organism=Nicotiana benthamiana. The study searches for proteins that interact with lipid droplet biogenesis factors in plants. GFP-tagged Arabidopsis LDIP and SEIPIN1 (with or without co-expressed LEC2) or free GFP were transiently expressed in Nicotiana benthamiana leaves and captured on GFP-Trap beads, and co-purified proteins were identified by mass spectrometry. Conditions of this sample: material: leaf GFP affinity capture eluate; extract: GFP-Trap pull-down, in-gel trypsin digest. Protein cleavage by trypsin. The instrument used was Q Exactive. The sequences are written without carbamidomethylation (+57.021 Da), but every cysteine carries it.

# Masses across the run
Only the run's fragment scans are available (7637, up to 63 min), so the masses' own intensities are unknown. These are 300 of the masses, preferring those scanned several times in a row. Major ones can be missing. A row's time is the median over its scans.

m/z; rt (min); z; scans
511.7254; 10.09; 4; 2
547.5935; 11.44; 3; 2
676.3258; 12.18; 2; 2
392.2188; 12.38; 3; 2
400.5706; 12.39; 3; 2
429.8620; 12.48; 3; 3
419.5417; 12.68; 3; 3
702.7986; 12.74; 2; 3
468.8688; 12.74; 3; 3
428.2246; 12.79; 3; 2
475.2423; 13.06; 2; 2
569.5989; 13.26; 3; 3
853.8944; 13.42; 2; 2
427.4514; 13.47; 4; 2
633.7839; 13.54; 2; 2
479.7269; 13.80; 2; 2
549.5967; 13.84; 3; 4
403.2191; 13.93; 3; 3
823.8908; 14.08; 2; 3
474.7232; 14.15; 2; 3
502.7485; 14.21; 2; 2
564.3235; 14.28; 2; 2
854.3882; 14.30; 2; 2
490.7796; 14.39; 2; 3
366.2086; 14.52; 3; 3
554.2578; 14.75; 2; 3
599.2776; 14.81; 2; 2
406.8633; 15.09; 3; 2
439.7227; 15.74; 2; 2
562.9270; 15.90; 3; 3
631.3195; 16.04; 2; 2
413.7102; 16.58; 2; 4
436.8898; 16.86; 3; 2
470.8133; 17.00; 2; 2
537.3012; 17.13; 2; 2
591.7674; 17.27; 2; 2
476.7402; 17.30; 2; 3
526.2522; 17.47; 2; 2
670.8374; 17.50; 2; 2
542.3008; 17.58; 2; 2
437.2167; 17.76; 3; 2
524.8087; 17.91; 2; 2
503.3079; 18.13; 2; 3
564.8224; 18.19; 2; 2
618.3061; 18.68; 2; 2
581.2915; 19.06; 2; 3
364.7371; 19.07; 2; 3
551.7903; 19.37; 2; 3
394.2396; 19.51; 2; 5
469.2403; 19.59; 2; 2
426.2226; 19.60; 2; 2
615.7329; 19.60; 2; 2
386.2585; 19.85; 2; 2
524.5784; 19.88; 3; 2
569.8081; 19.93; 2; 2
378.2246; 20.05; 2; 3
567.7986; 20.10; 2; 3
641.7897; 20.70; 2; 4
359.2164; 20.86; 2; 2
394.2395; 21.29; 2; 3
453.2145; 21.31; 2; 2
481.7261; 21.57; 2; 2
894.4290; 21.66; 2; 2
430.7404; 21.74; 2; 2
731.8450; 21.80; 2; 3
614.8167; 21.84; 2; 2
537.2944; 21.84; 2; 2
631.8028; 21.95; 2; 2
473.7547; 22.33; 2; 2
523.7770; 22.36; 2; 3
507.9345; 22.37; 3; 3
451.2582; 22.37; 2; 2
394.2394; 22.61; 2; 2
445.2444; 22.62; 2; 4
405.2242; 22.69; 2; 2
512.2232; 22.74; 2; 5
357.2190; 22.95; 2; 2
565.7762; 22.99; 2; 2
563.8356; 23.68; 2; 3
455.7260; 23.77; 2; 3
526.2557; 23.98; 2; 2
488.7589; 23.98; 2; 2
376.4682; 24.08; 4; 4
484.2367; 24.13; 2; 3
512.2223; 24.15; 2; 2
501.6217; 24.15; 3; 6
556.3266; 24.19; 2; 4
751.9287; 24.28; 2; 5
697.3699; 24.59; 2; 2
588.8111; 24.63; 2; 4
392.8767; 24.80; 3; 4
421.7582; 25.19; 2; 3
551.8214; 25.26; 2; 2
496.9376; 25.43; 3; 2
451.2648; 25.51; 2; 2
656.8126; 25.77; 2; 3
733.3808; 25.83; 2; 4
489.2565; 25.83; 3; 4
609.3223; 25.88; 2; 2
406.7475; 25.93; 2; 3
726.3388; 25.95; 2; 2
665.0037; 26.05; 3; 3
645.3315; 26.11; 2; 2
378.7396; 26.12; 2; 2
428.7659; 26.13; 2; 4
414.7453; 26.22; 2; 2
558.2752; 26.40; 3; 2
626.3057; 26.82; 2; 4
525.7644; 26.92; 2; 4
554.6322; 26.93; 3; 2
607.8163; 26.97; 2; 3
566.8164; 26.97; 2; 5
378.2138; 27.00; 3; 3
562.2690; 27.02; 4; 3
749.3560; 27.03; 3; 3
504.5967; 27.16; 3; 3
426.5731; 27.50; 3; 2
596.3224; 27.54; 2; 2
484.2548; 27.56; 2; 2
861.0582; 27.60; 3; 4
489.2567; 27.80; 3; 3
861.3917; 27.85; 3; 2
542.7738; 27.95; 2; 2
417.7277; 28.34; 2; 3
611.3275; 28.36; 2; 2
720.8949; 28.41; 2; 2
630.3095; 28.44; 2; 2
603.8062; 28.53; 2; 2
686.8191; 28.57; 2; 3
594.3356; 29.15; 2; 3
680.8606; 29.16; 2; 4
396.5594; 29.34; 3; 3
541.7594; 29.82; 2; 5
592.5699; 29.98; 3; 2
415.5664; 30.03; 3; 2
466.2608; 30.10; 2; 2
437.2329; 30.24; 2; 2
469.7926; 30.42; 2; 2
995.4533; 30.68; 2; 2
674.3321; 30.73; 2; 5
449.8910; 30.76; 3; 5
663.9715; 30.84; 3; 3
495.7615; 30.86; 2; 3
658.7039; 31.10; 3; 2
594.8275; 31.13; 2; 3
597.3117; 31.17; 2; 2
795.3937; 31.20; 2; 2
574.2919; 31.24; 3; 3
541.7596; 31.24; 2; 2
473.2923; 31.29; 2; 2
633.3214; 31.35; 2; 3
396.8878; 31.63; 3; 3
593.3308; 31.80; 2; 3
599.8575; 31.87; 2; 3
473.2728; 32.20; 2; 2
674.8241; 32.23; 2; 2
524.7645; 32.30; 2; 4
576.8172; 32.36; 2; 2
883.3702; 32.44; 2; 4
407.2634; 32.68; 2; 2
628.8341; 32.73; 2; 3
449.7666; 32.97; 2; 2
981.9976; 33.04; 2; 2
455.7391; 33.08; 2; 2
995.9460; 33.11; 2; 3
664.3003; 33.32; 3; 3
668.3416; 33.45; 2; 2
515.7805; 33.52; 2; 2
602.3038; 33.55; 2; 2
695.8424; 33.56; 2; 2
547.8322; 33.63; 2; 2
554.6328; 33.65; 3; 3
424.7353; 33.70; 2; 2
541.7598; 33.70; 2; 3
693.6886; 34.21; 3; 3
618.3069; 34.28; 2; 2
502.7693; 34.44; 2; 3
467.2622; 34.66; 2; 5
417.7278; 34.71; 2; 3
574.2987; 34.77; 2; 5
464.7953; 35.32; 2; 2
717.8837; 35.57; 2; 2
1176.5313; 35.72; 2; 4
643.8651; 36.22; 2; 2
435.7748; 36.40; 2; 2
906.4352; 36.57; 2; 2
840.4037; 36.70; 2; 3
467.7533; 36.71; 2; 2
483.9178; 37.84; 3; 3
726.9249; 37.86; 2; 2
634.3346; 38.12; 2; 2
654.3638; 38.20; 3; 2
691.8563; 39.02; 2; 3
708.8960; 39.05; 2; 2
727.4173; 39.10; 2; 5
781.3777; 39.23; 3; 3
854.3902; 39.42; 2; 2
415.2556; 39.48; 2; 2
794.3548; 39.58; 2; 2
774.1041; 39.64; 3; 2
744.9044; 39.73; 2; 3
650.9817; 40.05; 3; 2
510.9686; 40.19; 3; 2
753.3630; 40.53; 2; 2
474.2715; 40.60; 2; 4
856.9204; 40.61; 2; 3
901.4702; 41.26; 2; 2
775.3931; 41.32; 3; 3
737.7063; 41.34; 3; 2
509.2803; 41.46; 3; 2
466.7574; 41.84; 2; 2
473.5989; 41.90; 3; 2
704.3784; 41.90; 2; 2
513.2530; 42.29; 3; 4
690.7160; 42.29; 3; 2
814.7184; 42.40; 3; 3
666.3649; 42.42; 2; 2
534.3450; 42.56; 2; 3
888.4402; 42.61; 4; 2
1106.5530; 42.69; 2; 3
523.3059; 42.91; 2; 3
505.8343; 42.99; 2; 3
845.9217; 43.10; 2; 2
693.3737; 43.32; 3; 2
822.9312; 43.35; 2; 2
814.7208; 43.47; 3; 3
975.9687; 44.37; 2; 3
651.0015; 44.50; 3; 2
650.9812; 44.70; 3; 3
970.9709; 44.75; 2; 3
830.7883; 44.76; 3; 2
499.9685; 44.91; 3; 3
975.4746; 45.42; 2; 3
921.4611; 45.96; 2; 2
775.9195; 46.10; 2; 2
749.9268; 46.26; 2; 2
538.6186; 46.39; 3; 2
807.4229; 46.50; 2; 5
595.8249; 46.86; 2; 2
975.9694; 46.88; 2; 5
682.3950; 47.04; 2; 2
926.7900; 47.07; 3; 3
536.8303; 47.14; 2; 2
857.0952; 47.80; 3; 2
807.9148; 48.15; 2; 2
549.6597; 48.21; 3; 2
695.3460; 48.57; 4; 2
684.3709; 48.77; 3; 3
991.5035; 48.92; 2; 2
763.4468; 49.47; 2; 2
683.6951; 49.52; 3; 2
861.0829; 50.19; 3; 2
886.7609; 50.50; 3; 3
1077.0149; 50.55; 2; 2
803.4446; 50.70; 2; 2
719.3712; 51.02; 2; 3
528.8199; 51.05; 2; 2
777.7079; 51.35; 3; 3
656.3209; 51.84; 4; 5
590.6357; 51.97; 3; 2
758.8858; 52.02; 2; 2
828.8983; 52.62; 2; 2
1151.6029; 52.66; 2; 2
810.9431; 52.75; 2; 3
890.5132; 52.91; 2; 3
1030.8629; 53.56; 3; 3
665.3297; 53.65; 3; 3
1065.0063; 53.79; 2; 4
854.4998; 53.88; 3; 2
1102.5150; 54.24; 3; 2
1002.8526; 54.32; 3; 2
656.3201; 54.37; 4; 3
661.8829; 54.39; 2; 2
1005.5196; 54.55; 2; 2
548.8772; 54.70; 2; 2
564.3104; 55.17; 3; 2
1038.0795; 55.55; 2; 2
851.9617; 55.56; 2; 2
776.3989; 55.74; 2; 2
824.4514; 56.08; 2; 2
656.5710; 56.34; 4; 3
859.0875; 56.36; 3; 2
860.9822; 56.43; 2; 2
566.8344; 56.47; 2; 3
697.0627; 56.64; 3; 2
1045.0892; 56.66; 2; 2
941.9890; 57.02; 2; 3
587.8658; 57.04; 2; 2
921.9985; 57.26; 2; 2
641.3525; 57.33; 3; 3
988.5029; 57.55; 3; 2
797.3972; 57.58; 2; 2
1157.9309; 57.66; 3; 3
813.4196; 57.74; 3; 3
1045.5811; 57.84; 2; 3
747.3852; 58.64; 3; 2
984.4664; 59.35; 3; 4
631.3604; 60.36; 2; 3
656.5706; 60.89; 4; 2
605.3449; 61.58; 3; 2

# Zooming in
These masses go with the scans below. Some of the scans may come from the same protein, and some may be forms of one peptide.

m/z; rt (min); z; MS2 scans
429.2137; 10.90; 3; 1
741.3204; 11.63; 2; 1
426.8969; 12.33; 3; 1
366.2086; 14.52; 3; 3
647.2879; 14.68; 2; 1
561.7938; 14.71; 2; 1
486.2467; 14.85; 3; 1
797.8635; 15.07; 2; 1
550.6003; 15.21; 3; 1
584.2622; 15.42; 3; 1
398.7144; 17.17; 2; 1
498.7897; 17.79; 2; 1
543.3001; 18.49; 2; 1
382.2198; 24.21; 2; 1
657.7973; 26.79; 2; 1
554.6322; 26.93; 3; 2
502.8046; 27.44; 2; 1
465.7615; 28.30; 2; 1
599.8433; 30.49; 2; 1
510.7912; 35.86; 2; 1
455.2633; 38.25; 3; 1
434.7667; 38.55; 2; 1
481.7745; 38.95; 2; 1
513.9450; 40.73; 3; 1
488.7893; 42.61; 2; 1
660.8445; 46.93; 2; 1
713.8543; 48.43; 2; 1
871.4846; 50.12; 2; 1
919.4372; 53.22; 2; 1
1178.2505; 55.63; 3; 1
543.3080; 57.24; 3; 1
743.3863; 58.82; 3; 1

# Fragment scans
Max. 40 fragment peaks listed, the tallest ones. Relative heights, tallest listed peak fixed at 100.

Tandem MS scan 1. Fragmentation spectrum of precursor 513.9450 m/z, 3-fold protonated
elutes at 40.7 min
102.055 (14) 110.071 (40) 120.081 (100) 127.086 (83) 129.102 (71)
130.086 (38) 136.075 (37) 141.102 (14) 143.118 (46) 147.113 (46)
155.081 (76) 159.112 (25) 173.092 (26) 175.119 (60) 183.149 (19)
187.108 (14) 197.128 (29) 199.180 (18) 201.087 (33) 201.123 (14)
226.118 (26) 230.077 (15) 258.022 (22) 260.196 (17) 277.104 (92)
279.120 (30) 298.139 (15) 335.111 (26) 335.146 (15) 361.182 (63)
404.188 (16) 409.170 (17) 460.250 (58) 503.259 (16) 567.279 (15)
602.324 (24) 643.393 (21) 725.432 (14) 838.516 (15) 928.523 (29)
Marked peaks:
| m/z | ion |
|---|---|
| 102.055 | immonium E |
| 110.071 | immonium H |
| 120.081 | immonium F |
| 127.086 | a2 |
| 129.102 | y1-H2O |
| 130.086 | y1-NH3 |
| 147.113 | y1 |
| 155.081 | b2 |
| 226.118 | b3 |
| 260.196 | y2 |
| 298.139 | internal PAE |
| 643.393 | y5 |
| 725.432 | y6-NH3 |
| 928.523 | y8 |
Suggested sequence: GPAEASVDAVHFVLK (90%)

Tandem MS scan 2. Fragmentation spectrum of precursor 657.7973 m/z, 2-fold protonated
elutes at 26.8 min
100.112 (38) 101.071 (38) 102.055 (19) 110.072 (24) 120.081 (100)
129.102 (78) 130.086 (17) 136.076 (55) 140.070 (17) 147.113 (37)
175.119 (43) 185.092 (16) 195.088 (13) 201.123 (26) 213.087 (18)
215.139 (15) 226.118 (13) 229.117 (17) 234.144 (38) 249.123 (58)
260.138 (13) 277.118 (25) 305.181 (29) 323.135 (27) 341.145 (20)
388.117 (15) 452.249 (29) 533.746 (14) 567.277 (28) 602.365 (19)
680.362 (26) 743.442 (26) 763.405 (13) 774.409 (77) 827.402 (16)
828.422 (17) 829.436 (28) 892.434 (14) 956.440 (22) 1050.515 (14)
Marked peaks:
| m/z | ion |
|---|---|
| 101.071 | immonium Q |
| 102.055 | a1 |
| 120.081 | immonium F |
| 129.102 | y1-H2O |
| 130.086 | y1-NH3 |
| 147.113 | y1 |
| 213.087 | b2-H2O |
| 234.144 | y2 |
| 305.181 | y3 |
| 341.145 | b3-H2O |
| 452.249 | y4 |
| 533.746 | y9-H2O^2+ |
| 567.277 | y5 |
| 680.362 | y6 |
| 827.402 | y7 |
| 892.434 | y8-CH4SO |
| 956.440 | y8 |
Suggested sequence: ETQEM(+15.99)LDFASK (99%)

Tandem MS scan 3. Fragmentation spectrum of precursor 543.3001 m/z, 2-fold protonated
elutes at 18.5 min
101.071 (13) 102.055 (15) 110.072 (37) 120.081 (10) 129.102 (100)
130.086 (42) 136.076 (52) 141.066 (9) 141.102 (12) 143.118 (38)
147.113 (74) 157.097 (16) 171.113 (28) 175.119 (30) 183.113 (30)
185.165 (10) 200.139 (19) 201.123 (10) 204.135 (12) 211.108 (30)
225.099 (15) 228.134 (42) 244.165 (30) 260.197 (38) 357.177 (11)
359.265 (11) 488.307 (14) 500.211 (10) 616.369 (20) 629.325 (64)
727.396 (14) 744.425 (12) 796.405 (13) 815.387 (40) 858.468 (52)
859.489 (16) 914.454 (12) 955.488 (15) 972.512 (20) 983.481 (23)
Marked peaks:
| m/z | ion |
|---|---|
| 101.071 | immonium Q |
| 102.055 | immonium E |
| 129.102 | y1-H2O |
| 130.086 | y1-NH3 |
| 147.113 | y1 |
| 200.139 | a2 |
| 211.108 | b2-NH3 |
| 228.134 | b2 |
| 260.197 | y2 |
| 357.177 | internal QEV |
| 359.265 | y3 |
| 488.307 | y4 |
| 500.211 | internal NQQE |
| 616.369 | y5 |
| 727.396 | y6-NH3 |
| 744.425 | y6 |
| 858.468 | y7 |
| 955.488 | y8-NH3 |
| 972.512 | y8 |
Suggested sequence: LNNQQEVLK (99%)

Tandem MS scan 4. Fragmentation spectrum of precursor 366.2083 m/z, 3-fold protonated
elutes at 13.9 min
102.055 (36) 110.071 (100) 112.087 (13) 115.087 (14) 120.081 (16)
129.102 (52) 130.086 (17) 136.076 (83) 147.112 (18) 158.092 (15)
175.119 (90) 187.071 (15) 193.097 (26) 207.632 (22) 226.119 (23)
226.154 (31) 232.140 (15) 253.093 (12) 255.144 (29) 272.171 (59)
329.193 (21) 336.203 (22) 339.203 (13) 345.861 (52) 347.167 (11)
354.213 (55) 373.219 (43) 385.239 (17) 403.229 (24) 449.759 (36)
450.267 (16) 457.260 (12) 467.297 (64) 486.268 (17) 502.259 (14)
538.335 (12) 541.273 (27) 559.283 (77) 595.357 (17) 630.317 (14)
Marked peaks:
| m/z | ion |
|---|---|
| 102.055 | immonium E |
| 112.087 | immonium R-NH3 |
| 158.092 | y1-NH3 |
| 175.119 | y1 |
| 187.071 | internal GE |
| 226.119 | internal PQ |
| 226.154 | b2 |
| 255.144 | y2-NH3 |
| 272.171 | y2 |
| 336.203 | b3-H2O |
| 339.203 | internal PQL |
| 354.213 | b3 |
| 373.219 | y3 |
| 450.267 | b4-NH3 |
| 467.297 | b4 |
| 502.259 | y4 |
| 538.335 | b5 |
| 541.273 | y5-H2O |
| 559.283 | y5 |
| 595.357 | b6 |
| 630.317 | y6 |
Suggested sequence: KPQLAGETPR (99%)

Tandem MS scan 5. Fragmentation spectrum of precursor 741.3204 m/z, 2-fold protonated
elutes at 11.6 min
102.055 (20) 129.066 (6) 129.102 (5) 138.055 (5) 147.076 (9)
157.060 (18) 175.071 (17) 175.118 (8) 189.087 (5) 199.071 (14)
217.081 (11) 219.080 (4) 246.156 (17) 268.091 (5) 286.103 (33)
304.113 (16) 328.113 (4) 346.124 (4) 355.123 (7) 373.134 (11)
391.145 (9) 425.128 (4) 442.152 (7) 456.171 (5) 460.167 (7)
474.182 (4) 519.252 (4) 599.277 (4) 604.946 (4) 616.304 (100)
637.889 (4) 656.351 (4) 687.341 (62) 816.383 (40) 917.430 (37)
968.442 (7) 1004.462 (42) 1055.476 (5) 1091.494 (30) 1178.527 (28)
Marked peaks:
| m/z | ion |
|---|---|
| 102.055 | immonium E |
| 147.076 | a2 |
| 157.060 | b2-H2O |
| 175.071 | b2 |
| 175.118 | y1 |
| 189.087 | internal ST |
| 199.071 | internal SE-H2O |
| 217.081 | internal SE |
| 246.156 | y2 |
| 286.103 | b3-H2O |
| 304.113 | b3 |
| 373.134 | b4-H2O |
| 391.145 | b4 |
| 460.167 | b5-H2O |
| 519.252 | y5 |
| 599.277 | y6-NH3 |
| 616.304 | y6 |
| 687.341 | y7 |
| 816.383 | y8 |
| 917.430 | y9 |
| 1004.462 | y10 |
| 1091.494 | y11 |
| 1178.527 | y12 |
Suggested sequence: SSESSSTEAPSGEAR (99%)

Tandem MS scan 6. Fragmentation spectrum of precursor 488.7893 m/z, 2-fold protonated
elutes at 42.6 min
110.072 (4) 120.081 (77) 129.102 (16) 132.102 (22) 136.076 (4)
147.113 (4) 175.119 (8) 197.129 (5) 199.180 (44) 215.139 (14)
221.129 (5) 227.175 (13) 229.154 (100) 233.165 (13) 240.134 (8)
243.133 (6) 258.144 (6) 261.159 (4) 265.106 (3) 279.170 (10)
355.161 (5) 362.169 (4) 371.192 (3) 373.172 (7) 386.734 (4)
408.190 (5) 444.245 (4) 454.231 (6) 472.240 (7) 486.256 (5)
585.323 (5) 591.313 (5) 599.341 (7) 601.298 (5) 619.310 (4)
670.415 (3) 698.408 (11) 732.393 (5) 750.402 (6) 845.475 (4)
Marked peaks:
| m/z | ion |
|---|---|
| 120.081 | immonium F |
| 132.102 | y1 |
| 199.180 | a2 |
| 215.139 | internal LE-CO |
| 227.175 | b2 |
| 240.134 | internal EK-H2O |
| 243.133 | internal LE |
| 258.144 | internal EK |
| 261.159 | y2-H2O |
| 279.170 | y2 |
| 355.161 | internal EKD-H2O |
| 362.169 | internal DVF |
| 373.172 | internal EKD |
| 472.240 | internal EKDV |
| 486.256 | internal LEKD |
| 599.341 | b5 |
| 670.415 | a6 |
| 698.408 | b6 |
| 732.393 | y6-H2O |
| 750.402 | y6 |
| 845.475 | b7 |
Suggested sequence: LLEKDVFL (98%)

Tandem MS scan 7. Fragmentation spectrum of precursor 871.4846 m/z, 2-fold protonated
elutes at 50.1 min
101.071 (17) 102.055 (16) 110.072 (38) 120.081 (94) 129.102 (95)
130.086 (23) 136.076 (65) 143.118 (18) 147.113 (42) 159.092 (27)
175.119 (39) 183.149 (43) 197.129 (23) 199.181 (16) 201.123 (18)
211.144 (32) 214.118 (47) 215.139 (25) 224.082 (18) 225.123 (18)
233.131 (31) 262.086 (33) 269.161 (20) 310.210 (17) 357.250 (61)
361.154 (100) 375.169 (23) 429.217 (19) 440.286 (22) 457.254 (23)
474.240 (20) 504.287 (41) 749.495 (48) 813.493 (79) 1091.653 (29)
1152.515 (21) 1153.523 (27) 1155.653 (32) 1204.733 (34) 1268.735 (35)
Marked peaks:
| m/z | ion |
|---|---|
| 129.102 | y1-H2O |
| 130.086 | y1-NH3 |
| 147.113 | y1 |
| 214.118 | b2 |
| 357.250 | y3 |
| 361.154 | b3 |
| 375.169 | internal NM(+15.99)I |
| 440.286 | y4-CH4SO |
| 474.240 | b4 |
| 504.287 | y4 |
| 749.495 | y7-CH4SO |
| 813.493 | y7 |
| 1091.653 | y10-CH4SO |
| 1155.653 | y10 |
| 1204.733 | y11-CH4SO |
| 1268.735 | y11 |
Suggested sequence: VNM(+15.99)ILDNLPLVM(+15.99)PIK (98%)

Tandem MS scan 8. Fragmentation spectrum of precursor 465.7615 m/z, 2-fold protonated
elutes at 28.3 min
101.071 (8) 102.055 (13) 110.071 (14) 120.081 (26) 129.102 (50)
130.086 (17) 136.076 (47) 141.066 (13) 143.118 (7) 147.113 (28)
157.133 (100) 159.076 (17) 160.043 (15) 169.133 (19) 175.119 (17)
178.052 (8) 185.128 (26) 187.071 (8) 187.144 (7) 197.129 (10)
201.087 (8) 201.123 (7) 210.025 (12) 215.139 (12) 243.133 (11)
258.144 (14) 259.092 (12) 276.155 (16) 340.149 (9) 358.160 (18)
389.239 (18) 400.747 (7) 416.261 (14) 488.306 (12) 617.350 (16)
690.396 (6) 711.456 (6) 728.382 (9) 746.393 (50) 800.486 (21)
Marked peaks:
| m/z | ion |
|---|---|
| 102.055 | immonium E |
| 129.102 | y1-H2O |
| 130.086 | y1-NH3 |
| 147.113 | y1 |
| 157.133 | a2 |
| 185.128 | b2 |
| 215.139 | internal LE-CO |
| 243.133 | internal LE |
| 258.144 | y2-H2O |
| 259.092 | internal EE |
| 276.155 | y2 |
| 340.149 | internal EEV-H2O |
| 358.160 | internal EEV |
| 389.239 | y3 |
| 488.306 | y4 |
| 617.350 | y5 |
| 728.382 | y6-H2O |
| 746.393 | y6 |
Suggested sequence: ALEEVLEK (99%)

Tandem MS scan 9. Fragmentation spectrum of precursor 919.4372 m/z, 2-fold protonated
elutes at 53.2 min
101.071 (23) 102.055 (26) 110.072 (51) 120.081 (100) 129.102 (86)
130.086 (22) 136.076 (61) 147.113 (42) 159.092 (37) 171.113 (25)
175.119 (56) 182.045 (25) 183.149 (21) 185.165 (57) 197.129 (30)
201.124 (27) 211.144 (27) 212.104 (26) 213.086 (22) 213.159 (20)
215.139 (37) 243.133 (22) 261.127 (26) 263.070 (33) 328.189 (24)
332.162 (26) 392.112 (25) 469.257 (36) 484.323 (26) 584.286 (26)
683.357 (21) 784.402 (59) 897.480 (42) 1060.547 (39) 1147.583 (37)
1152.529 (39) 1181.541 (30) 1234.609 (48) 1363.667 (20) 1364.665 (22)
Marked peaks:
| m/z | ion |
|---|---|
| 102.055 | immonium E |
| 120.081 | immonium F |
| 136.076 | immonium Y |
| 175.119 | y1 |
| 185.165 | a2 |
| 197.129 | internal LT-H2O |
| 201.124 | internal TV |
| 213.159 | b2 |
| 215.139 | internal LT |
| 263.070 | internal DM(+15.99) |
| 328.189 | b3 |
| 392.112 | internal DM(+15.99)E |
| 469.257 | y3 |
| 584.286 | y4 |
| 683.357 | y5 |
| 784.402 | y6 |
| 897.480 | y7 |
| 1060.547 | y8 |
| 1147.583 | y9 |
| 1234.609 | y10 |
| 1363.667 | y11 |
| 1364.665 | y11 isotope |
Suggested sequence: LVDM(+15.99)ESSYLTVDFFR (99%)

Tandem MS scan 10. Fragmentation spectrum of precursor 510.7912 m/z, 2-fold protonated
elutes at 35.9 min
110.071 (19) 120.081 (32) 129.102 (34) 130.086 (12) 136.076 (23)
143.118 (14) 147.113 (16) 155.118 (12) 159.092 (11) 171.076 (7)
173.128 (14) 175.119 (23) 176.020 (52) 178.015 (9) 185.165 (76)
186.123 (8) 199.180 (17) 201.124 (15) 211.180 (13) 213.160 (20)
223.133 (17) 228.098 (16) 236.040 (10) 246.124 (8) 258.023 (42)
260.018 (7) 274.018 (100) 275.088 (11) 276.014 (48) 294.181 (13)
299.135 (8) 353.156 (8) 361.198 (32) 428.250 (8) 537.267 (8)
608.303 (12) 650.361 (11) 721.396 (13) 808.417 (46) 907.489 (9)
Marked peaks:
| m/z | ion |
|---|---|
| 120.081 | immonium F |
| 129.102 | y1-H2O |
| 130.086 | y1-NH3 |
| 147.113 | y1 |
| 185.165 | a2 |
| 213.160 | b2 |
| 294.181 | y2 |
| 361.198 | y6^2+ |
| 537.267 | y4 |
| 608.303 | y5 |
| 808.417 | y7 |
| 907.489 | y8 |
Suggested sequence: IVSLANEFK (99%)

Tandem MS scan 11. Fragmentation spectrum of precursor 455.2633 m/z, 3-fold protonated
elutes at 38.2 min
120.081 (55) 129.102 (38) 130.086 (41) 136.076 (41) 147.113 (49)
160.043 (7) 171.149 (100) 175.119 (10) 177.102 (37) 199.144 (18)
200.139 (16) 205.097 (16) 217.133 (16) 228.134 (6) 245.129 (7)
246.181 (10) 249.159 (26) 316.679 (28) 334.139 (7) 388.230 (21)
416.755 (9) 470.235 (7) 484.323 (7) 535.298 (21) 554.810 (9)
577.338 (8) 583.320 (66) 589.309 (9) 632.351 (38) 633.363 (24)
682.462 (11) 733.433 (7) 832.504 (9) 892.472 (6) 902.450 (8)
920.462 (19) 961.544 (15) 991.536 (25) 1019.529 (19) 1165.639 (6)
Marked peaks:
| m/z | ion |
|---|---|
| 120.081 | immonium F |
| 129.102 | y1-H2O |
| 130.086 | y1-NH3 |
| 147.113 | y1 |
| 171.149 | a2 |
| 177.102 | internal GF-CO |
| 199.144 | b2 |
| 205.097 | internal GF |
| 217.133 | internal PF-CO |
| 245.129 | internal PF |
| 246.181 | y2 |
| 334.139 | internal GFE |
| 416.755 | y7^2+ |
| 554.810 | y9^2+ |
| 577.338 | y5 |
| 583.320 | y10^2+ |
| 733.433 | y6 |
| 832.504 | y7 |
| 961.544 | y8 |
| 1165.639 | y10 |
Suggested sequence: VVGFEVRPFSVK (99%)

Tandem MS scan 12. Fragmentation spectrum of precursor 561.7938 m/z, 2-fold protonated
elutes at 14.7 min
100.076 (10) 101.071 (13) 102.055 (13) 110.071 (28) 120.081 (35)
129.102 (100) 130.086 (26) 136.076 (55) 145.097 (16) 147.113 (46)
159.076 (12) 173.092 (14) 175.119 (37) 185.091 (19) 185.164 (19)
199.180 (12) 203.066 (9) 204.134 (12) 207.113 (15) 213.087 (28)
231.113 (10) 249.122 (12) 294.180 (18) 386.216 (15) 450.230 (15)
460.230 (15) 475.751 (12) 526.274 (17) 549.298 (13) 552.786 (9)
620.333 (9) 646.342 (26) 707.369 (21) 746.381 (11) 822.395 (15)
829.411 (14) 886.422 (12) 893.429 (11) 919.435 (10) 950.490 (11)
Marked peaks:
| m/z | ion |
|---|---|
| 101.071 | immonium Q |
| 102.055 | immonium E |
| 120.081 | immonium F |
| 129.102 | y1-H2O |
| 130.086 | y1-NH3 |
| 145.097 | a2 |
| 147.113 | y1 |
| 173.092 | b2 |
| 294.180 | y2 |
| 475.751 | y8^2+ |
| 526.274 | y9^2+ |
| 552.786 | prec-H2O^2+ |
| 829.411 | b8 |
| 950.490 | y8 |
Suggested sequence: ATGEKDVQFK (90%)

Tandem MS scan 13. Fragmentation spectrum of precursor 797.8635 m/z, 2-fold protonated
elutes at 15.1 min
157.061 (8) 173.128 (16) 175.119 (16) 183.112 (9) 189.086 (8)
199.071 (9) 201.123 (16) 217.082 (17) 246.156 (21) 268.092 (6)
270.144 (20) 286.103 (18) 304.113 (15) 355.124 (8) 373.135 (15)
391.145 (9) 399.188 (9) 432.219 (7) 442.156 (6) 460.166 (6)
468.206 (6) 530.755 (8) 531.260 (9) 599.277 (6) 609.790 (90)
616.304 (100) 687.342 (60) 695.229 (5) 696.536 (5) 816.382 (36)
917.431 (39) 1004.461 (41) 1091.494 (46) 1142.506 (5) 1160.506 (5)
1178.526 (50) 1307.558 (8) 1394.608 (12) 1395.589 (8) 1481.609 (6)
Relative to scan 5, the neutral mass is about 113.09 Da heavier. Recurring here: scan 5's y2, y6, y7, y8, y9, y10, y11 and y12.
Marked peaks:
| m/z | ion |
|---|---|
| 173.128 | a2 |
| 175.119 | y1 |
| 183.112 | b2-H2O |
| 189.086 | internal ST |
| 199.071 | internal SE-H2O |
| 201.123 | b2 |
| 217.082 | internal SE |
| 246.156 | y2 |
| 270.144 | b3-H2O |
| 286.103 | internal SSE-H2O |
| 304.113 | internal SSE |
| 391.145 | internal SSES |
| 399.188 | b4-H2O |
| 432.219 | y4 |
| 599.277 | y6-NH3 |
| 616.304 | y6 |
| 687.342 | y7 |
| 816.382 | y8 |
| 917.431 | y9 |
| 1004.461 | y10 |
| 1091.494 | y11 |
| 1160.506 | y12-H2O |
| 1178.526 | y12 |
| 1307.558 | y13 |
| 1394.608 | y14 |
Suggested sequence: ISSESSSTEAPSGEAR (99%)

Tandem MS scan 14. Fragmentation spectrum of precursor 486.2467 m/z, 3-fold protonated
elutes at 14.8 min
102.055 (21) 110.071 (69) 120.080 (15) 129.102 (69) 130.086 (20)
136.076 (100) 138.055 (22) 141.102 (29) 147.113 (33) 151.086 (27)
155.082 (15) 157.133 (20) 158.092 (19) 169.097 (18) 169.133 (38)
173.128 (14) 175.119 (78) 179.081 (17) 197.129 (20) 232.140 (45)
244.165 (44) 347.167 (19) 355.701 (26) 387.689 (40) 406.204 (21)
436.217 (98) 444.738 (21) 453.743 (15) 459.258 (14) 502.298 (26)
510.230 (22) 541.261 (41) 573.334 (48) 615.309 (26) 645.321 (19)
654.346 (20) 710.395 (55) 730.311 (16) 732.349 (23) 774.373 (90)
Marked peaks:
| m/z | ion |
|---|---|
| 102.055 | immonium E |
| 129.102 | y1-H2O |
| 130.086 | y1-NH3 |
| 147.113 | y1 |
| 244.165 | y2 |
| 459.258 | y4 |
| 541.261 | b5 |
| 645.321 | y6 |
| 654.346 | b6 |
| 732.349 | y7 |
Suggested sequence: KDEPAIASGESQPK (99%)

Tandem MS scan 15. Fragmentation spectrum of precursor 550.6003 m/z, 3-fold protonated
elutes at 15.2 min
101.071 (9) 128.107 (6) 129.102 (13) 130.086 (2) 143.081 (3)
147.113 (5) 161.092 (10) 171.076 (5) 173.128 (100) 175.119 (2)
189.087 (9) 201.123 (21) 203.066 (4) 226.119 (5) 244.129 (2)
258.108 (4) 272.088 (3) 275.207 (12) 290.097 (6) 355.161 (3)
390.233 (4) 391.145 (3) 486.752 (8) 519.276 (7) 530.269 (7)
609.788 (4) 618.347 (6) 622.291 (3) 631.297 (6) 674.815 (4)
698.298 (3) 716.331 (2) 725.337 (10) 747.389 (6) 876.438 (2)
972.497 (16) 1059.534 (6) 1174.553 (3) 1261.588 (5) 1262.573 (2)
Marked peaks:
| m/z | ion |
|---|---|
| 101.071 | immonium Q |
| 129.102 | y1-H2O |
| 130.086 | y1-NH3 |
| 147.113 | y1 |
| 161.092 | internal TS-CO |
| 171.076 | internal TS-H2O |
| 173.128 | a2 |
| 189.087 | internal TS |
| 201.123 | b2 |
| 203.066 | internal SD |
| 226.119 | internal PQ |
| 244.129 | internal DK |
| 258.108 | internal QE |
| 272.088 | internal SSD-H2O |
| 275.207 | y2 |
| 290.097 | internal SSD |
| 355.161 | internal PQE |
| 390.233 | y3 |
| 391.145 | internal TSSD |
| 486.752 | y8^2+ |
| 519.276 | y4 |
| 530.269 | y9^2+ |
| 618.347 | y5 |
| 622.291 | y11-H2O^2+ |
| 631.297 | y11^2+ |
| 674.815 | y12^2+ |
| 698.298 | internal PQEVED |
| 716.331 | y13-H2O^2+ |
| 725.337 | y13^2+ |
| 747.389 | y6 |
| 972.497 | y8 |
| 1059.534 | y9 |
| 1174.553 | y10 |
| 1261.588 | y11 |
Suggested sequence: TVTSSDSPQEVEDKK (99%)

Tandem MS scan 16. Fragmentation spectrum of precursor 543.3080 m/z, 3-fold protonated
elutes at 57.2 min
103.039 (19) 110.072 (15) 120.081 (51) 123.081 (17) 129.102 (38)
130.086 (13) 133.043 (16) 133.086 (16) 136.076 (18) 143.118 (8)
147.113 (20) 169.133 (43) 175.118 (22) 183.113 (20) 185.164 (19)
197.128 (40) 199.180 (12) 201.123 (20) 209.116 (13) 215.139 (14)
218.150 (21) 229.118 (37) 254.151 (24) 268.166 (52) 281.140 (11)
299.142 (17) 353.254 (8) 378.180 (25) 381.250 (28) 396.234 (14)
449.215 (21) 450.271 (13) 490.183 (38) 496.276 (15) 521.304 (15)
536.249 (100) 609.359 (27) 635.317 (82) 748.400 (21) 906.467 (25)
Marked peaks:
| m/z | ion |
|---|---|
| 129.102 | y1-H2O |
| 130.086 | y1-NH3 |
| 133.043 | immonium C(cam) |
| 147.113 | y1 |
| 201.123 | a2 |
| 218.150 | y2 |
| 229.118 | b2 |
| 268.166 | internal PVA |
| 378.180 | y3 |
| 381.250 | internal IPVA |
| 449.215 | y4 |
| 536.249 | y5 |
| 609.359 | b6 |
| 635.317 | y6 |
| 748.400 | y7 |
| 906.467 | y9 |
Suggested sequence: LDIPVALSALVSACAK (99%)

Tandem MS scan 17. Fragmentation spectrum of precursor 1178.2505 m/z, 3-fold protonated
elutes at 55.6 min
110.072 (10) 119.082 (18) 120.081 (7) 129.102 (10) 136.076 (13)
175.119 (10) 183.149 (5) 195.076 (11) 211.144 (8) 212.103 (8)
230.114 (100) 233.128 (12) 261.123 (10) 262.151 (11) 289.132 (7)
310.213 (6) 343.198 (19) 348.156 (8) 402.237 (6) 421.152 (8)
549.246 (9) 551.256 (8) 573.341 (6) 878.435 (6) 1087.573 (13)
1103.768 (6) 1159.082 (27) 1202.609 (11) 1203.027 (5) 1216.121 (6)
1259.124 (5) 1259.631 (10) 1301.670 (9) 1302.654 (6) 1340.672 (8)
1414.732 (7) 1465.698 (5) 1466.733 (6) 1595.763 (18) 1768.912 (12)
Marked peaks:
| m/z | ion |
|---|---|
| 136.076 | immonium Y |
| 175.119 | y1 |
| 183.149 | internal LP-CO |
| 211.144 | internal LP |
| 212.103 | b2-H2O |
| 230.114 | b2 |
| 233.128 | internal PY-CO |
| 261.123 | internal PY |
| 289.132 | internal CK |
| 343.198 | b3 |
| 348.156 | internal PYS |
| 421.152 | internal PYC |
| 549.246 | internal PYCK |
| 573.341 | y5 |
| 1087.573 | y10 |
| 1159.082 | y20^2+ |
| 1202.609 | y11 |
| 1259.124 | y22^2+ |
| 1259.631 | y22^2+ isotope |
| 1301.670 | y12 |
| 1340.672 | y23^2+ |
| 1414.732 | y13 |
| 1465.698 | y25^2+ |
| 1595.763 | y27^2+ |
| 1768.912 | y16 |
Suggested sequence: TQLPYSYYSLPYCKPEQIVDSAENLGEVLR (90%)

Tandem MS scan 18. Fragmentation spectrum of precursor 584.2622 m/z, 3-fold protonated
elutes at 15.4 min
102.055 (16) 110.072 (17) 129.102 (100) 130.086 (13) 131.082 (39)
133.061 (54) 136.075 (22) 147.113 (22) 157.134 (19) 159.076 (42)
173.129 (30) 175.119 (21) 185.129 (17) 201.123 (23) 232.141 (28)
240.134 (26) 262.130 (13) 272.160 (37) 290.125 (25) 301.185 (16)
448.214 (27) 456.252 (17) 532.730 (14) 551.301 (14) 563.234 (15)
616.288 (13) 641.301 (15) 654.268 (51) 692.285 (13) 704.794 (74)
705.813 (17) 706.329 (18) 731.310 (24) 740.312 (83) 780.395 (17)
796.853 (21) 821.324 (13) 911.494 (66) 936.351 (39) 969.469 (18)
Marked peaks:
| m/z | ion |
|---|---|
| 102.055 | immonium E |
| 131.082 | a2 |
| 157.134 | internal AI-CO |
| 159.076 | b2 |
| 175.119 | y1 |
| 185.129 | internal AI |
| 232.141 | y2 |
| 272.160 | b3 |
| 448.214 | y4 |
| 532.730 | y9^2+ |
| 563.234 | y5 |
| 654.268 | y12^2+ |
| 692.285 | y6 |
| 704.794 | y13^2+ |
| 731.310 | y14-H2O^2+ |
| 740.312 | y14^2+ |
| 796.853 | y15^2+ |
| 821.324 | y7 |
| 936.351 | y8 |
Suggested sequence: SAIATGADKDEEDSEGR (99%)

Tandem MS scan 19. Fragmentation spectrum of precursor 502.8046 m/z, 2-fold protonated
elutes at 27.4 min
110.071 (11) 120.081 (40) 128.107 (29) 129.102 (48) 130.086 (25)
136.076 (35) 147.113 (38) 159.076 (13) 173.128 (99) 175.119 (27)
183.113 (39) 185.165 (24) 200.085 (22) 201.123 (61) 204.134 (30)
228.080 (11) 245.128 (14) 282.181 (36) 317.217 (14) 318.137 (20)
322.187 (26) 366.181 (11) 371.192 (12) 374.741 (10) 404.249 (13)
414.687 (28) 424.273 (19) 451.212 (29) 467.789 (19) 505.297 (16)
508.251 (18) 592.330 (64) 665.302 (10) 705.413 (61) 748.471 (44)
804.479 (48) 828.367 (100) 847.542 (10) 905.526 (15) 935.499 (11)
Marked peaks:
| m/z | ion |
|---|---|
| 129.102 | y1-H2O |
| 130.086 | y1-NH3 |
| 147.113 | y1 |
| 173.128 | a2 |
| 183.113 | b2-H2O |
| 201.123 | b2 |
| 204.134 | y2 |
| 282.181 | b3-H2O |
| 317.217 | y3 |
| 404.249 | y4 |
| 505.297 | y5 |
| 592.330 | y6 |
| 705.413 | y7 |
| 804.479 | y8 |
| 905.526 | y9 |
Suggested sequence: VTVISTSIGK (99%)

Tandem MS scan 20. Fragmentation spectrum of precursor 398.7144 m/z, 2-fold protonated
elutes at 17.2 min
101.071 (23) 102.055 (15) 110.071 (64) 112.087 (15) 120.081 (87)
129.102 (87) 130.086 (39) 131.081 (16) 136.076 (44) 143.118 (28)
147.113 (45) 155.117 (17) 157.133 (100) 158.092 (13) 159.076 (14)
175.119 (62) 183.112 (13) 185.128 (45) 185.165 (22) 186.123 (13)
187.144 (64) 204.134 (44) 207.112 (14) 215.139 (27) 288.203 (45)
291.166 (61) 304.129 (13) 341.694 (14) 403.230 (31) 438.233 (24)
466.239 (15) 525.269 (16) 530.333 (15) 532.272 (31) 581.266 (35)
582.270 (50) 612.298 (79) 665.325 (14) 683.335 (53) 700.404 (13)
Marked peaks: nothing assigned
Suggested sequence: unidentified

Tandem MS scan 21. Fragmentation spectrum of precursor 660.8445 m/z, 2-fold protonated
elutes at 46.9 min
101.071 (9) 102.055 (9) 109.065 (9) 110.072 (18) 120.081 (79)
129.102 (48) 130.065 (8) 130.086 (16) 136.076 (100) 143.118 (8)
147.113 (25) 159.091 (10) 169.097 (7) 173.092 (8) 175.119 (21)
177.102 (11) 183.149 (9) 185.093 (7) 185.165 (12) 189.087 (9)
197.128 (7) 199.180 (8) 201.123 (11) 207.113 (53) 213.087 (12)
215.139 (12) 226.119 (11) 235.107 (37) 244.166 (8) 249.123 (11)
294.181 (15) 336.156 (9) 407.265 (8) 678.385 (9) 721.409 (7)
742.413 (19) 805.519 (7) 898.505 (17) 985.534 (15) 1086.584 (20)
Marked peaks:
| m/z | ion |
|---|---|
| 120.081 | immonium F |
| 129.102 | y1-H2O |
| 130.086 | y1-NH3 |
| 136.076 | immonium Y |
| 147.113 | y1 |
| 173.092 | internal AT |
| 189.087 | internal TS |
| 201.123 | internal VT |
| 207.113 | a2 |
| 235.107 | b2 |
| 294.181 | y2 |
| 336.156 | b3 |
| 407.265 | y3 |
| 742.413 | y6 |
| 898.505 | y8 |
| 985.534 | y9 |
| 1086.584 | y10 |
Suggested sequence: YATSGVTSFLFK (99%)

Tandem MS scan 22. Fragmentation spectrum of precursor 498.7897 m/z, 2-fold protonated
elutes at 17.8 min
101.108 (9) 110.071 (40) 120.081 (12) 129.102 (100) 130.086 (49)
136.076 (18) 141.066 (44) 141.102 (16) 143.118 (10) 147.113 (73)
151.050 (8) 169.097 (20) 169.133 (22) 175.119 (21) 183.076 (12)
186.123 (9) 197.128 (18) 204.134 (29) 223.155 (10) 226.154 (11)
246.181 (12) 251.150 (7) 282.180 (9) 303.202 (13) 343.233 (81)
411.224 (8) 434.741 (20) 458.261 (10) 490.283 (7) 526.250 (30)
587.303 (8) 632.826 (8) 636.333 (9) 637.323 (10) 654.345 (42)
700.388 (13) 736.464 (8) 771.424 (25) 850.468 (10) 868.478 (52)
Marked peaks:
| m/z | ion |
|---|---|
| 101.108 | a1 |
| 129.102 | y1-H2O |
| 130.086 | y1-NH3 |
| 141.102 | internal PA-CO |
| 147.113 | y1 |
| 169.097 | internal PA |
| 197.128 | b4-NH3^2+ |
| 226.154 | b2 |
| 246.181 | y2 |
| 282.180 | internal PAI |
| 343.233 | y3 |
| 411.224 | internal PAIE |
| 434.741 | y8^2+ |
| 458.261 | y4 |
| 526.250 | internal PAIED |
| 587.303 | y5 |
| 636.333 | b6-H2O |
| 637.323 | b6-NH3 |
| 654.345 | b6 |
| 700.388 | y6 |
| 771.424 | y7 |
| 850.468 | b8 |
| 868.478 | y8 |
Suggested sequence: KPAIEDPVK (99%)

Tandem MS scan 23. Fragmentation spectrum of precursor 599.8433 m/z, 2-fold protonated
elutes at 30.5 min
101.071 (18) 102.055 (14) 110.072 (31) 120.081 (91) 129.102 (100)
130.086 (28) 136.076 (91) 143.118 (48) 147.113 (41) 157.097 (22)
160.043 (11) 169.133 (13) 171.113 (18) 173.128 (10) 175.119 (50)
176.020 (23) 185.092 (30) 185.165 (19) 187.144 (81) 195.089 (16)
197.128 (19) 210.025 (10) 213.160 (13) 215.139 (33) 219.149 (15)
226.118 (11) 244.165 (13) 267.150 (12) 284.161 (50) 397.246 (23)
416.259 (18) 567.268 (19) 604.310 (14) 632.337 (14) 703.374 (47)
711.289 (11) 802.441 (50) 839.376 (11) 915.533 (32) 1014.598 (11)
Marked peaks:
| m/z | ion |
|---|---|
| 157.097 | a2 |
| 175.119 | y1 |
| 185.092 | b2 |
| 284.161 | b3 |
| 397.246 | b4 |
| 416.259 | y4 |
| 632.337 | y6 |
| 703.374 | y7 |
| 802.441 | y8 |
| 915.533 | y9 |
| 1014.598 | y10 |
Suggested sequence: SPVLVATDVAAR (99%)

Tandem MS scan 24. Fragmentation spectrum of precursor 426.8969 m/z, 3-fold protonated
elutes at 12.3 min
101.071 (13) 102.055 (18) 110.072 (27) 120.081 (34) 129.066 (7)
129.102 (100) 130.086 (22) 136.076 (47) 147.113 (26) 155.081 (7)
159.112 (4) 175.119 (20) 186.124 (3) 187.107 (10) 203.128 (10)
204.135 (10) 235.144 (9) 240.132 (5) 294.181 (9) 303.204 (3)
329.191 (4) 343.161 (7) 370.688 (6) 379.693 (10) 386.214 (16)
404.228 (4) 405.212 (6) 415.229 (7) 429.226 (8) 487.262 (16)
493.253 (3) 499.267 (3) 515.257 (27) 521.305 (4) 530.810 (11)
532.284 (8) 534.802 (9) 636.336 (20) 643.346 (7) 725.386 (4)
Compared with scan 12, the neutral mass is about 156.10 Da heavier. Recurring here: that scan's y1 and y2. Shifted by that mass: scan 12's b2 to 329.191 (b3 here).
Marked peaks:
| m/z | ion |
|---|---|
| 101.071 | immonium Q |
| 102.055 | immonium E |
| 120.081 | immonium F |
| 129.102 | y1-H2O |
| 130.086 | y1-NH3 |
| 147.113 | y1 |
| 294.181 | y2 |
| 329.191 | b3 |
| 343.161 | internal DVQ |
| 370.688 | b7-H2O^2+ |
| 379.693 | b7^2+ |
| 386.214 | b4 |
| 404.228 | y3-H2O |
| 405.212 | y3-NH3 |
| 429.226 | b8^2+ |
| 487.262 | a5 |
| 493.253 | b9^2+ |
| 515.257 | b5 |
| 521.305 | y4 |
| 636.336 | y5 |
| 643.346 | b6 |
Suggested sequence: RATGEKDVQFK (99%)

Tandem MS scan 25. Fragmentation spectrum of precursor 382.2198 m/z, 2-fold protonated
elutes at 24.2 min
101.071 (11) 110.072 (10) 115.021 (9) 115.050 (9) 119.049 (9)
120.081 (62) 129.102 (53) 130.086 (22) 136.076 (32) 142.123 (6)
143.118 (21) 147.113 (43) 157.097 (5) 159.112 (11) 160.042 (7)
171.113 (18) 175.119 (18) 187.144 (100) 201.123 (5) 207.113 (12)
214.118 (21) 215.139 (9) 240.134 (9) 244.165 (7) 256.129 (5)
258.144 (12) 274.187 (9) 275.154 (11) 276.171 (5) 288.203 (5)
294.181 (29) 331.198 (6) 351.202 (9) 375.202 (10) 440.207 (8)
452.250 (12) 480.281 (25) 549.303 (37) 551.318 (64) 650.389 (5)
Marked peaks:
| m/z | ion |
|---|---|
| 120.081 | immonium F |
| 129.102 | y1-H2O |
| 130.086 | y1-NH3 |
| 147.113 | y1 |
| 187.144 | a2 |
| 215.139 | b2 |
| 256.129 | internal PTG |
| 275.154 | y5^2+ |
| 276.171 | y2-H2O |
| 294.181 | y2 |
| 351.202 | y3 |
| 452.250 | y4 |
| 549.303 | y5 |
Suggested sequence: TIPTGFK (90%)

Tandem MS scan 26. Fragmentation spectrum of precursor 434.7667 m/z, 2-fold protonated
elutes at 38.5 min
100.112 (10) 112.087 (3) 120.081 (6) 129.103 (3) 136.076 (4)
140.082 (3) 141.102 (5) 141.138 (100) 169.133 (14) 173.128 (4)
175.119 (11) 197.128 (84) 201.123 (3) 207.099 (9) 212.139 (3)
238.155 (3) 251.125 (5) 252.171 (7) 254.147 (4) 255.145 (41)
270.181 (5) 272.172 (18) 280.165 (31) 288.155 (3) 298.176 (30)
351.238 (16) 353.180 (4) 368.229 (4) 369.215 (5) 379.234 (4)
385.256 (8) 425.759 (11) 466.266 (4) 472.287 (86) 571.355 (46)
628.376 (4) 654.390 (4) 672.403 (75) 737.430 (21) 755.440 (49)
Marked peaks:
| m/z | ion |
|---|---|
| 112.087 | immonium R-NH3 |
| 169.133 | internal PV-CO |
| 173.128 | a2 |
| 175.119 | y1 |
| 197.128 | internal PV |
| 201.123 | b2 |
| 255.145 | y2-NH3 |
| 270.181 | a3 |
| 272.172 | y2 |
| 280.165 | b3-H2O |
| 298.176 | b3 |
| 368.229 | y3-NH3 |
| 369.215 | y7-H2O^2+ |
| 379.234 | b4-H2O |
| 385.256 | y3 |
| 425.759 | prec-H2O^2+ |
| 466.266 | b5-H2O |
| 472.287 | y4 |
| 571.355 | y5 |
| 737.430 | y7-H2O |
| 755.440 | y7 |
Suggested sequence: LSPVSIPR (50%); alternatively LSPVSLPR (50%)
The sequence fits with Ile and with Leu.

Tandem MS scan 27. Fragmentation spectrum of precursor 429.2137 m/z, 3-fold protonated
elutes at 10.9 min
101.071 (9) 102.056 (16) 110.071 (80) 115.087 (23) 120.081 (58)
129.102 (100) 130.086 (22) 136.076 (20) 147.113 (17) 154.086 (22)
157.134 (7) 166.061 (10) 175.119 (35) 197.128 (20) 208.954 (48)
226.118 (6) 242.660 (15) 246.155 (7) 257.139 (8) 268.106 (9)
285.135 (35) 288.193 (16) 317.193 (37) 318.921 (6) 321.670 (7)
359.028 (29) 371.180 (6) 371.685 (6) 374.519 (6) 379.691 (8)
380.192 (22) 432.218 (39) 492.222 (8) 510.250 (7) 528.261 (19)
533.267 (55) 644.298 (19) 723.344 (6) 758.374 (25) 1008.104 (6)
Marked peaks:
| m/z | ion |
|---|---|
| 101.071 | immonium Q |
| 110.071 | immonium H |
| 120.081 | immonium F |
| 175.119 | y1 |
| 226.118 | internal PQ |
| 246.155 | y2 |
| 257.139 | a2 |
| 285.135 | b2 |
| 317.193 | y3 |
| 371.180 | y7-NH3^2+ |
| 379.691 | y7^2+ |
| 380.192 | y10^3+ |
| 432.218 | y4 |
| 510.250 | b4-H2O |
| 528.261 | b4 |
| 533.267 | y5 |
| 644.298 | y6-NH3 |
| 758.374 | y7 |
Suggested sequence: FHKDPQTDAAR (99%)

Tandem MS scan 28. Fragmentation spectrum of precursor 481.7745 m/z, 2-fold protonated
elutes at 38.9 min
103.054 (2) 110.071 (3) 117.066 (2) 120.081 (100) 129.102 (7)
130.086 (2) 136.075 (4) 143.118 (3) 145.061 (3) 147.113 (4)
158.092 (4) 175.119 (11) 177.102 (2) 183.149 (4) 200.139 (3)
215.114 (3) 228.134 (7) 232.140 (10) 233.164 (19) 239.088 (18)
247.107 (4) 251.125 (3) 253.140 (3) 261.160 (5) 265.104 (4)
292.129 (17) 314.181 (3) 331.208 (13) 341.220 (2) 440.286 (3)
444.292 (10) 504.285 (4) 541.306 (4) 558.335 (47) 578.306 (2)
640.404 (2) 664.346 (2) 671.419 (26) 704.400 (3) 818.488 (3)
Marked peaks:
| m/z | ion |
|---|---|
| 117.066 | a2 |
| 120.081 | immonium F |
| 145.061 | b2 |
| 158.092 | y1-NH3 |
| 175.119 | y1 |
| 200.139 | internal IN-CO |
| 215.114 | y2-NH3 |
| 228.134 | internal IN |
| 232.140 | y2 |
| 233.164 | internal FI-CO |
| 261.160 | internal FI |
| 292.129 | b3 |
| 314.181 | y3-NH3 |
| 331.208 | y3 |
| 341.220 | internal INL |
| 440.286 | internal INLV |
| 444.292 | y4 |
| 541.306 | y5-NH3 |
| 558.335 | y5 |
| 671.419 | y6 |
| 818.488 | y7 |
Suggested sequence: SGFINLVGR (99%)

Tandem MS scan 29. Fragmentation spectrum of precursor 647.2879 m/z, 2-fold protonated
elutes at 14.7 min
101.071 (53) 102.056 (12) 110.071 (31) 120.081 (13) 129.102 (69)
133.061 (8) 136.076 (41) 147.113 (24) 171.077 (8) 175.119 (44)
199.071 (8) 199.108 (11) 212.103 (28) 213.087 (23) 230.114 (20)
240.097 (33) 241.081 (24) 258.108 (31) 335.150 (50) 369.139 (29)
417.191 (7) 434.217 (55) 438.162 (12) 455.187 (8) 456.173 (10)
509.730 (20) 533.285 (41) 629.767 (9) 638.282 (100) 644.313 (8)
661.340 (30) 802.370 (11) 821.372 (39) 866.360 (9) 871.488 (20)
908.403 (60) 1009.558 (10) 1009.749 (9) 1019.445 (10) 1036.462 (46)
Marked peaks:
| m/z | ion |
|---|---|
| 101.071 | a1 |
| 102.056 | immonium E |
| 175.119 | y1 |
| 230.114 | a2 |
| 240.097 | b2-H2O |
| 241.081 | b2-NH3 |
| 258.108 | b2 |
| 335.150 | y2 |
| 369.139 | b3-NH3 |
| 417.191 | y3-NH3 |
| 434.217 | y3 |
| 455.187 | b4-H2O |
| 456.173 | b4-NH3 |
| 509.730 | y8-H2O^2+ |
| 533.285 | y4 |
| 638.282 | prec-H2O^2+ |
| 644.313 | y5-NH3 |
| 661.340 | y5 |
| 821.372 | y6 |
| 908.403 | y7 |
| 1019.445 | y8-NH3 |
| 1036.462 | y8 |
Suggested sequence: QEQSCQVVCR (99%)

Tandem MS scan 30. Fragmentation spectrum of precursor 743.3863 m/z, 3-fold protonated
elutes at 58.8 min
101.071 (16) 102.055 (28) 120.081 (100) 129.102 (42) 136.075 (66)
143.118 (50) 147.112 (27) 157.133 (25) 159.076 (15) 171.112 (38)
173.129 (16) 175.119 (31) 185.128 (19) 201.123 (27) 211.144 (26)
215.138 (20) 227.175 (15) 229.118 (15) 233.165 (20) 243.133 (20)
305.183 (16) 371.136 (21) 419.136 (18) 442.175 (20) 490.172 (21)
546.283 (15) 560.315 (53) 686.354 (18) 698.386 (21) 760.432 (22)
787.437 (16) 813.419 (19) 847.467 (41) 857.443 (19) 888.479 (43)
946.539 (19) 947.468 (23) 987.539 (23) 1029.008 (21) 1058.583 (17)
Marked peaks:
| m/z | ion |
|---|---|
| 101.071 | immonium Q |
| 102.055 | a1 |
| 129.102 | y1-H2O |
| 147.112 | y1 |
| 371.136 | b3-H2O |
| 442.175 | b4-H2O |
| 546.283 | y5 |
| 686.354 | b6 |
| 787.437 | y7 |
| 888.479 | y8 |
| 987.539 | y9 |
| 1058.583 | y10 |
Suggested sequence: ECVALLLENGAAVTLQNLDGK (90%)

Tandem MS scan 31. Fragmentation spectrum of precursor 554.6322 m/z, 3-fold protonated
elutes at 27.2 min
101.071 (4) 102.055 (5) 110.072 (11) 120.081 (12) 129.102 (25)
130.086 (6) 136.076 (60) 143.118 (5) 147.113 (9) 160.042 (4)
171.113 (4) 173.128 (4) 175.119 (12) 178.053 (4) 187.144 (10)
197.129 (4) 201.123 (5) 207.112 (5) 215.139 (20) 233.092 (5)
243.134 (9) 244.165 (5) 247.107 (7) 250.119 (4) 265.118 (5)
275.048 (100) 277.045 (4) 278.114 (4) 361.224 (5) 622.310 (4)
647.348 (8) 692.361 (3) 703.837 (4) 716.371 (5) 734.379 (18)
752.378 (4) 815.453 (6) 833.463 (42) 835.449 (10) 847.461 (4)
Marked peaks: nothing assigned
Suggested sequence: no peptide assigned

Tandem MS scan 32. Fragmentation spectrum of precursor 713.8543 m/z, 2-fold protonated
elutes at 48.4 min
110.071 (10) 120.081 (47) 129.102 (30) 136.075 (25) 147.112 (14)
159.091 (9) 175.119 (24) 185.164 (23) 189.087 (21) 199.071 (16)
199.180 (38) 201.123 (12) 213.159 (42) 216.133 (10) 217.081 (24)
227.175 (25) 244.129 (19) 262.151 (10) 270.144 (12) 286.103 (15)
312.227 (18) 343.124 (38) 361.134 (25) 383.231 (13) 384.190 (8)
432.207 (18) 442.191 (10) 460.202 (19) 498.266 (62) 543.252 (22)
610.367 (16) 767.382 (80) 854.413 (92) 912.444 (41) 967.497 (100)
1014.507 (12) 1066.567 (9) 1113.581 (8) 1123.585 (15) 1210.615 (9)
Marked peaks:
| m/z | ion |
|---|---|
| 120.081 | immonium F |
| 175.119 | y1 |
| 185.164 | internal VL-CO |
| 189.087 | a2 |
| 199.071 | b2-H2O |
| 201.123 | internal LS |
| 213.159 | internal VL |
| 217.081 | b2 |
| 244.129 | internal SGV |
| 262.151 | y2 |
| 286.103 | b3-H2O |
| 343.124 | b4-H2O |
| 361.134 | b4 |
| 432.207 | a5 |
| 442.191 | b5-H2O |
| 460.202 | b5 |
| 767.382 | y6 |
| 854.413 | y7 |
| 967.497 | y8 |
| 1066.567 | y9 |
| 1123.585 | y10 |
| 1210.615 | y11 |
Suggested sequence: DTSGVLSPFNFSR (99%)

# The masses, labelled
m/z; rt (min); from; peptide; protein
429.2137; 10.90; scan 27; FHKDPQTDAAR; Transmembrane 9 superfamily member (A0A1U7VDB1)
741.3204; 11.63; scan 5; SSESSSTEAPSGEAR; Ankyrin repeat domain containing protein 2 (A0A0A7EAV4)
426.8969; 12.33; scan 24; RATGEKDVQFK; ELI3 (B8R6B6)
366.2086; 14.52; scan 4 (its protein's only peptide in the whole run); KPQLAGETPR; Septum site-determining protein minD homolog, chloroplastic (A0A1U7WZ24) (rests on one peptide)
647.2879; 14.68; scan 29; QEQSCQVVCR; a variant or close relative of Transmembrane 9 superfamily member (A0A1U7VDB1)
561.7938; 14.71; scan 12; ATGEKDVQFK; ELI3 (B8R6B6)
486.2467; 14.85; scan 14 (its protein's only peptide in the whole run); KDEPAIASGESQPK; Probable NADH dehydrogenase [ubiquinone] 1 alpha subcomplex subunit 5, mitochondrial (A0A1U7W8E6) (rests on one peptide)
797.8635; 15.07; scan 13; ISSESSSTEAPSGEAR; Ankyrin repeat domain containing protein 2 (A0A0A7EAV4)
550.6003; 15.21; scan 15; TVTSSDSPQEVEDKK; Transmembrane 9 superfamily member (A0A1U7VDB1)
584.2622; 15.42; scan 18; SAIATGADKDEEDSEGR; a variant or close relative of Ankyrin repeat domain containing protein 2 (A0A0A7EAV4)
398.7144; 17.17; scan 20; unknown; -
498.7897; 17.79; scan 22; KPAIEDPVK; Transmembrane 9 superfamily member (A0A1U7VDB1)
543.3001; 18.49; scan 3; LNNQQEVLK; Ankyrin repeat domain containing protein 2 (A0A0A7EAV4)
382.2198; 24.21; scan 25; TIPTGFK; 14 kDa proline-rich protein DC2.15-like (A0A1U7YPS7)
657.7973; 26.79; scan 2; ETQEM(+15.99)LDFASK; ELI3 (B8R6B6)
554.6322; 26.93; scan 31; unknown; -
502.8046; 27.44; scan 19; VTVISTSIGK; ELI3 (B8R6B6)
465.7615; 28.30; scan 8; ALEEVLEK; Glutathione S-transferase (A0A1U7USP9)
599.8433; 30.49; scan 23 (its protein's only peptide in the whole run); SPVLVATDVAAR; ATP-dependent RNA helicase-like protein DB10 (P46942) (rests on one peptide)
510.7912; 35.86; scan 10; IVSLANEFK; Leucine aminopeptidase (A0A1U7WIC3)
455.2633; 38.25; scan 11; VVGFEVRPFSVK; Transmembrane 9 superfamily member (A0A1U7VDB1)
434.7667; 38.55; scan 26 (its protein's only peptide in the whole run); LSPVSIPR (I or L uncertain); Uncharacterized protein LOC104225821 isoform X1 (A0A1U7WBH7) (rests on one peptide)
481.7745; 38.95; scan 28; SGFINLVGR; UTP--glucose-1-phosphate uridylyltransferase (A0A1U7VPA2)
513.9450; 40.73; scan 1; GPAEASVDAVHFVLK; Dynamin-related protein 1E-like (A0A1U7W907)
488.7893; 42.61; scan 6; LLEKDVFL; Ankyrin repeat domain containing protein 2 (A0A0A7EAV4)
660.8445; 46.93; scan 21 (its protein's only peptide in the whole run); YATSGVTSFLFK; aspartyl aminopeptidase (A0A1U7YUT6) (rests on one peptide)
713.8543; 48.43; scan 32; DTSGVLSPFNFSR; ELI3 (B8R6B6)
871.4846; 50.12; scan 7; VNM(+15.99)ILDNLPLVM(+15.99)PIK; Transmembrane 9 superfamily member (A0A1U7VDB1)
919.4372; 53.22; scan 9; LVDM(+15.99)ESSYLTVDFFR; Dynamin-related protein 1E-like (A0A1U7W907)
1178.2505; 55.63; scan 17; TQLPYSYYSLPYCKPEQIVDSAENLGEVLR; Transmembrane 9 superfamily member (A0A1U7VDB1)
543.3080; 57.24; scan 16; LDIPVALSALVSACAK; 14 kDa proline-rich protein DC2.15-like (A0A1U7YPS7)
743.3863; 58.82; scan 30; ECVALLLENGAAVTLQNLDGK; Ankyrin repeat domain containing protein 2 (A0A0A7EAV4)

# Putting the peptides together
- Scans 1 and 9: 2 peptides of Dynamin-related protein 1E-like (LOC104221370, A0A1U7W907, Nicotiana sylvestris). These scans cover residues 424-438 and 483-497 of its 623 residues.
- Scans 2, 12, 19, 24 and 32: 5 peptides of ELI3 (B8R6B6, Nicotiana benthamiana). These scans cover residues 1-24, 190-199 and 288-298 of its 340 residues.
- Scans 3, 5, 6, 13, 18 and 30: 6 peptides of Ankyrin repeat domain containing protein 2 (ANKr_2, A0A0A7EAV4, Nicotiana benthamiana) or of its close relatives.
- Scans 7, 11, 15, 17, 22, 27 and 29: 7 peptides of Transmembrane 9 superfamily member (LOC104217499, A0A1U7VDB1, Nicotiana sylvestris) or of its close relatives.
- Scans 16 and 25: 2 peptides of 14 kDa proline-rich protein DC2.15-like (LOC104247008, A0A1U7YPS7, Nicotiana sylvestris). These scans cover residues 105-127 of its 129 residues.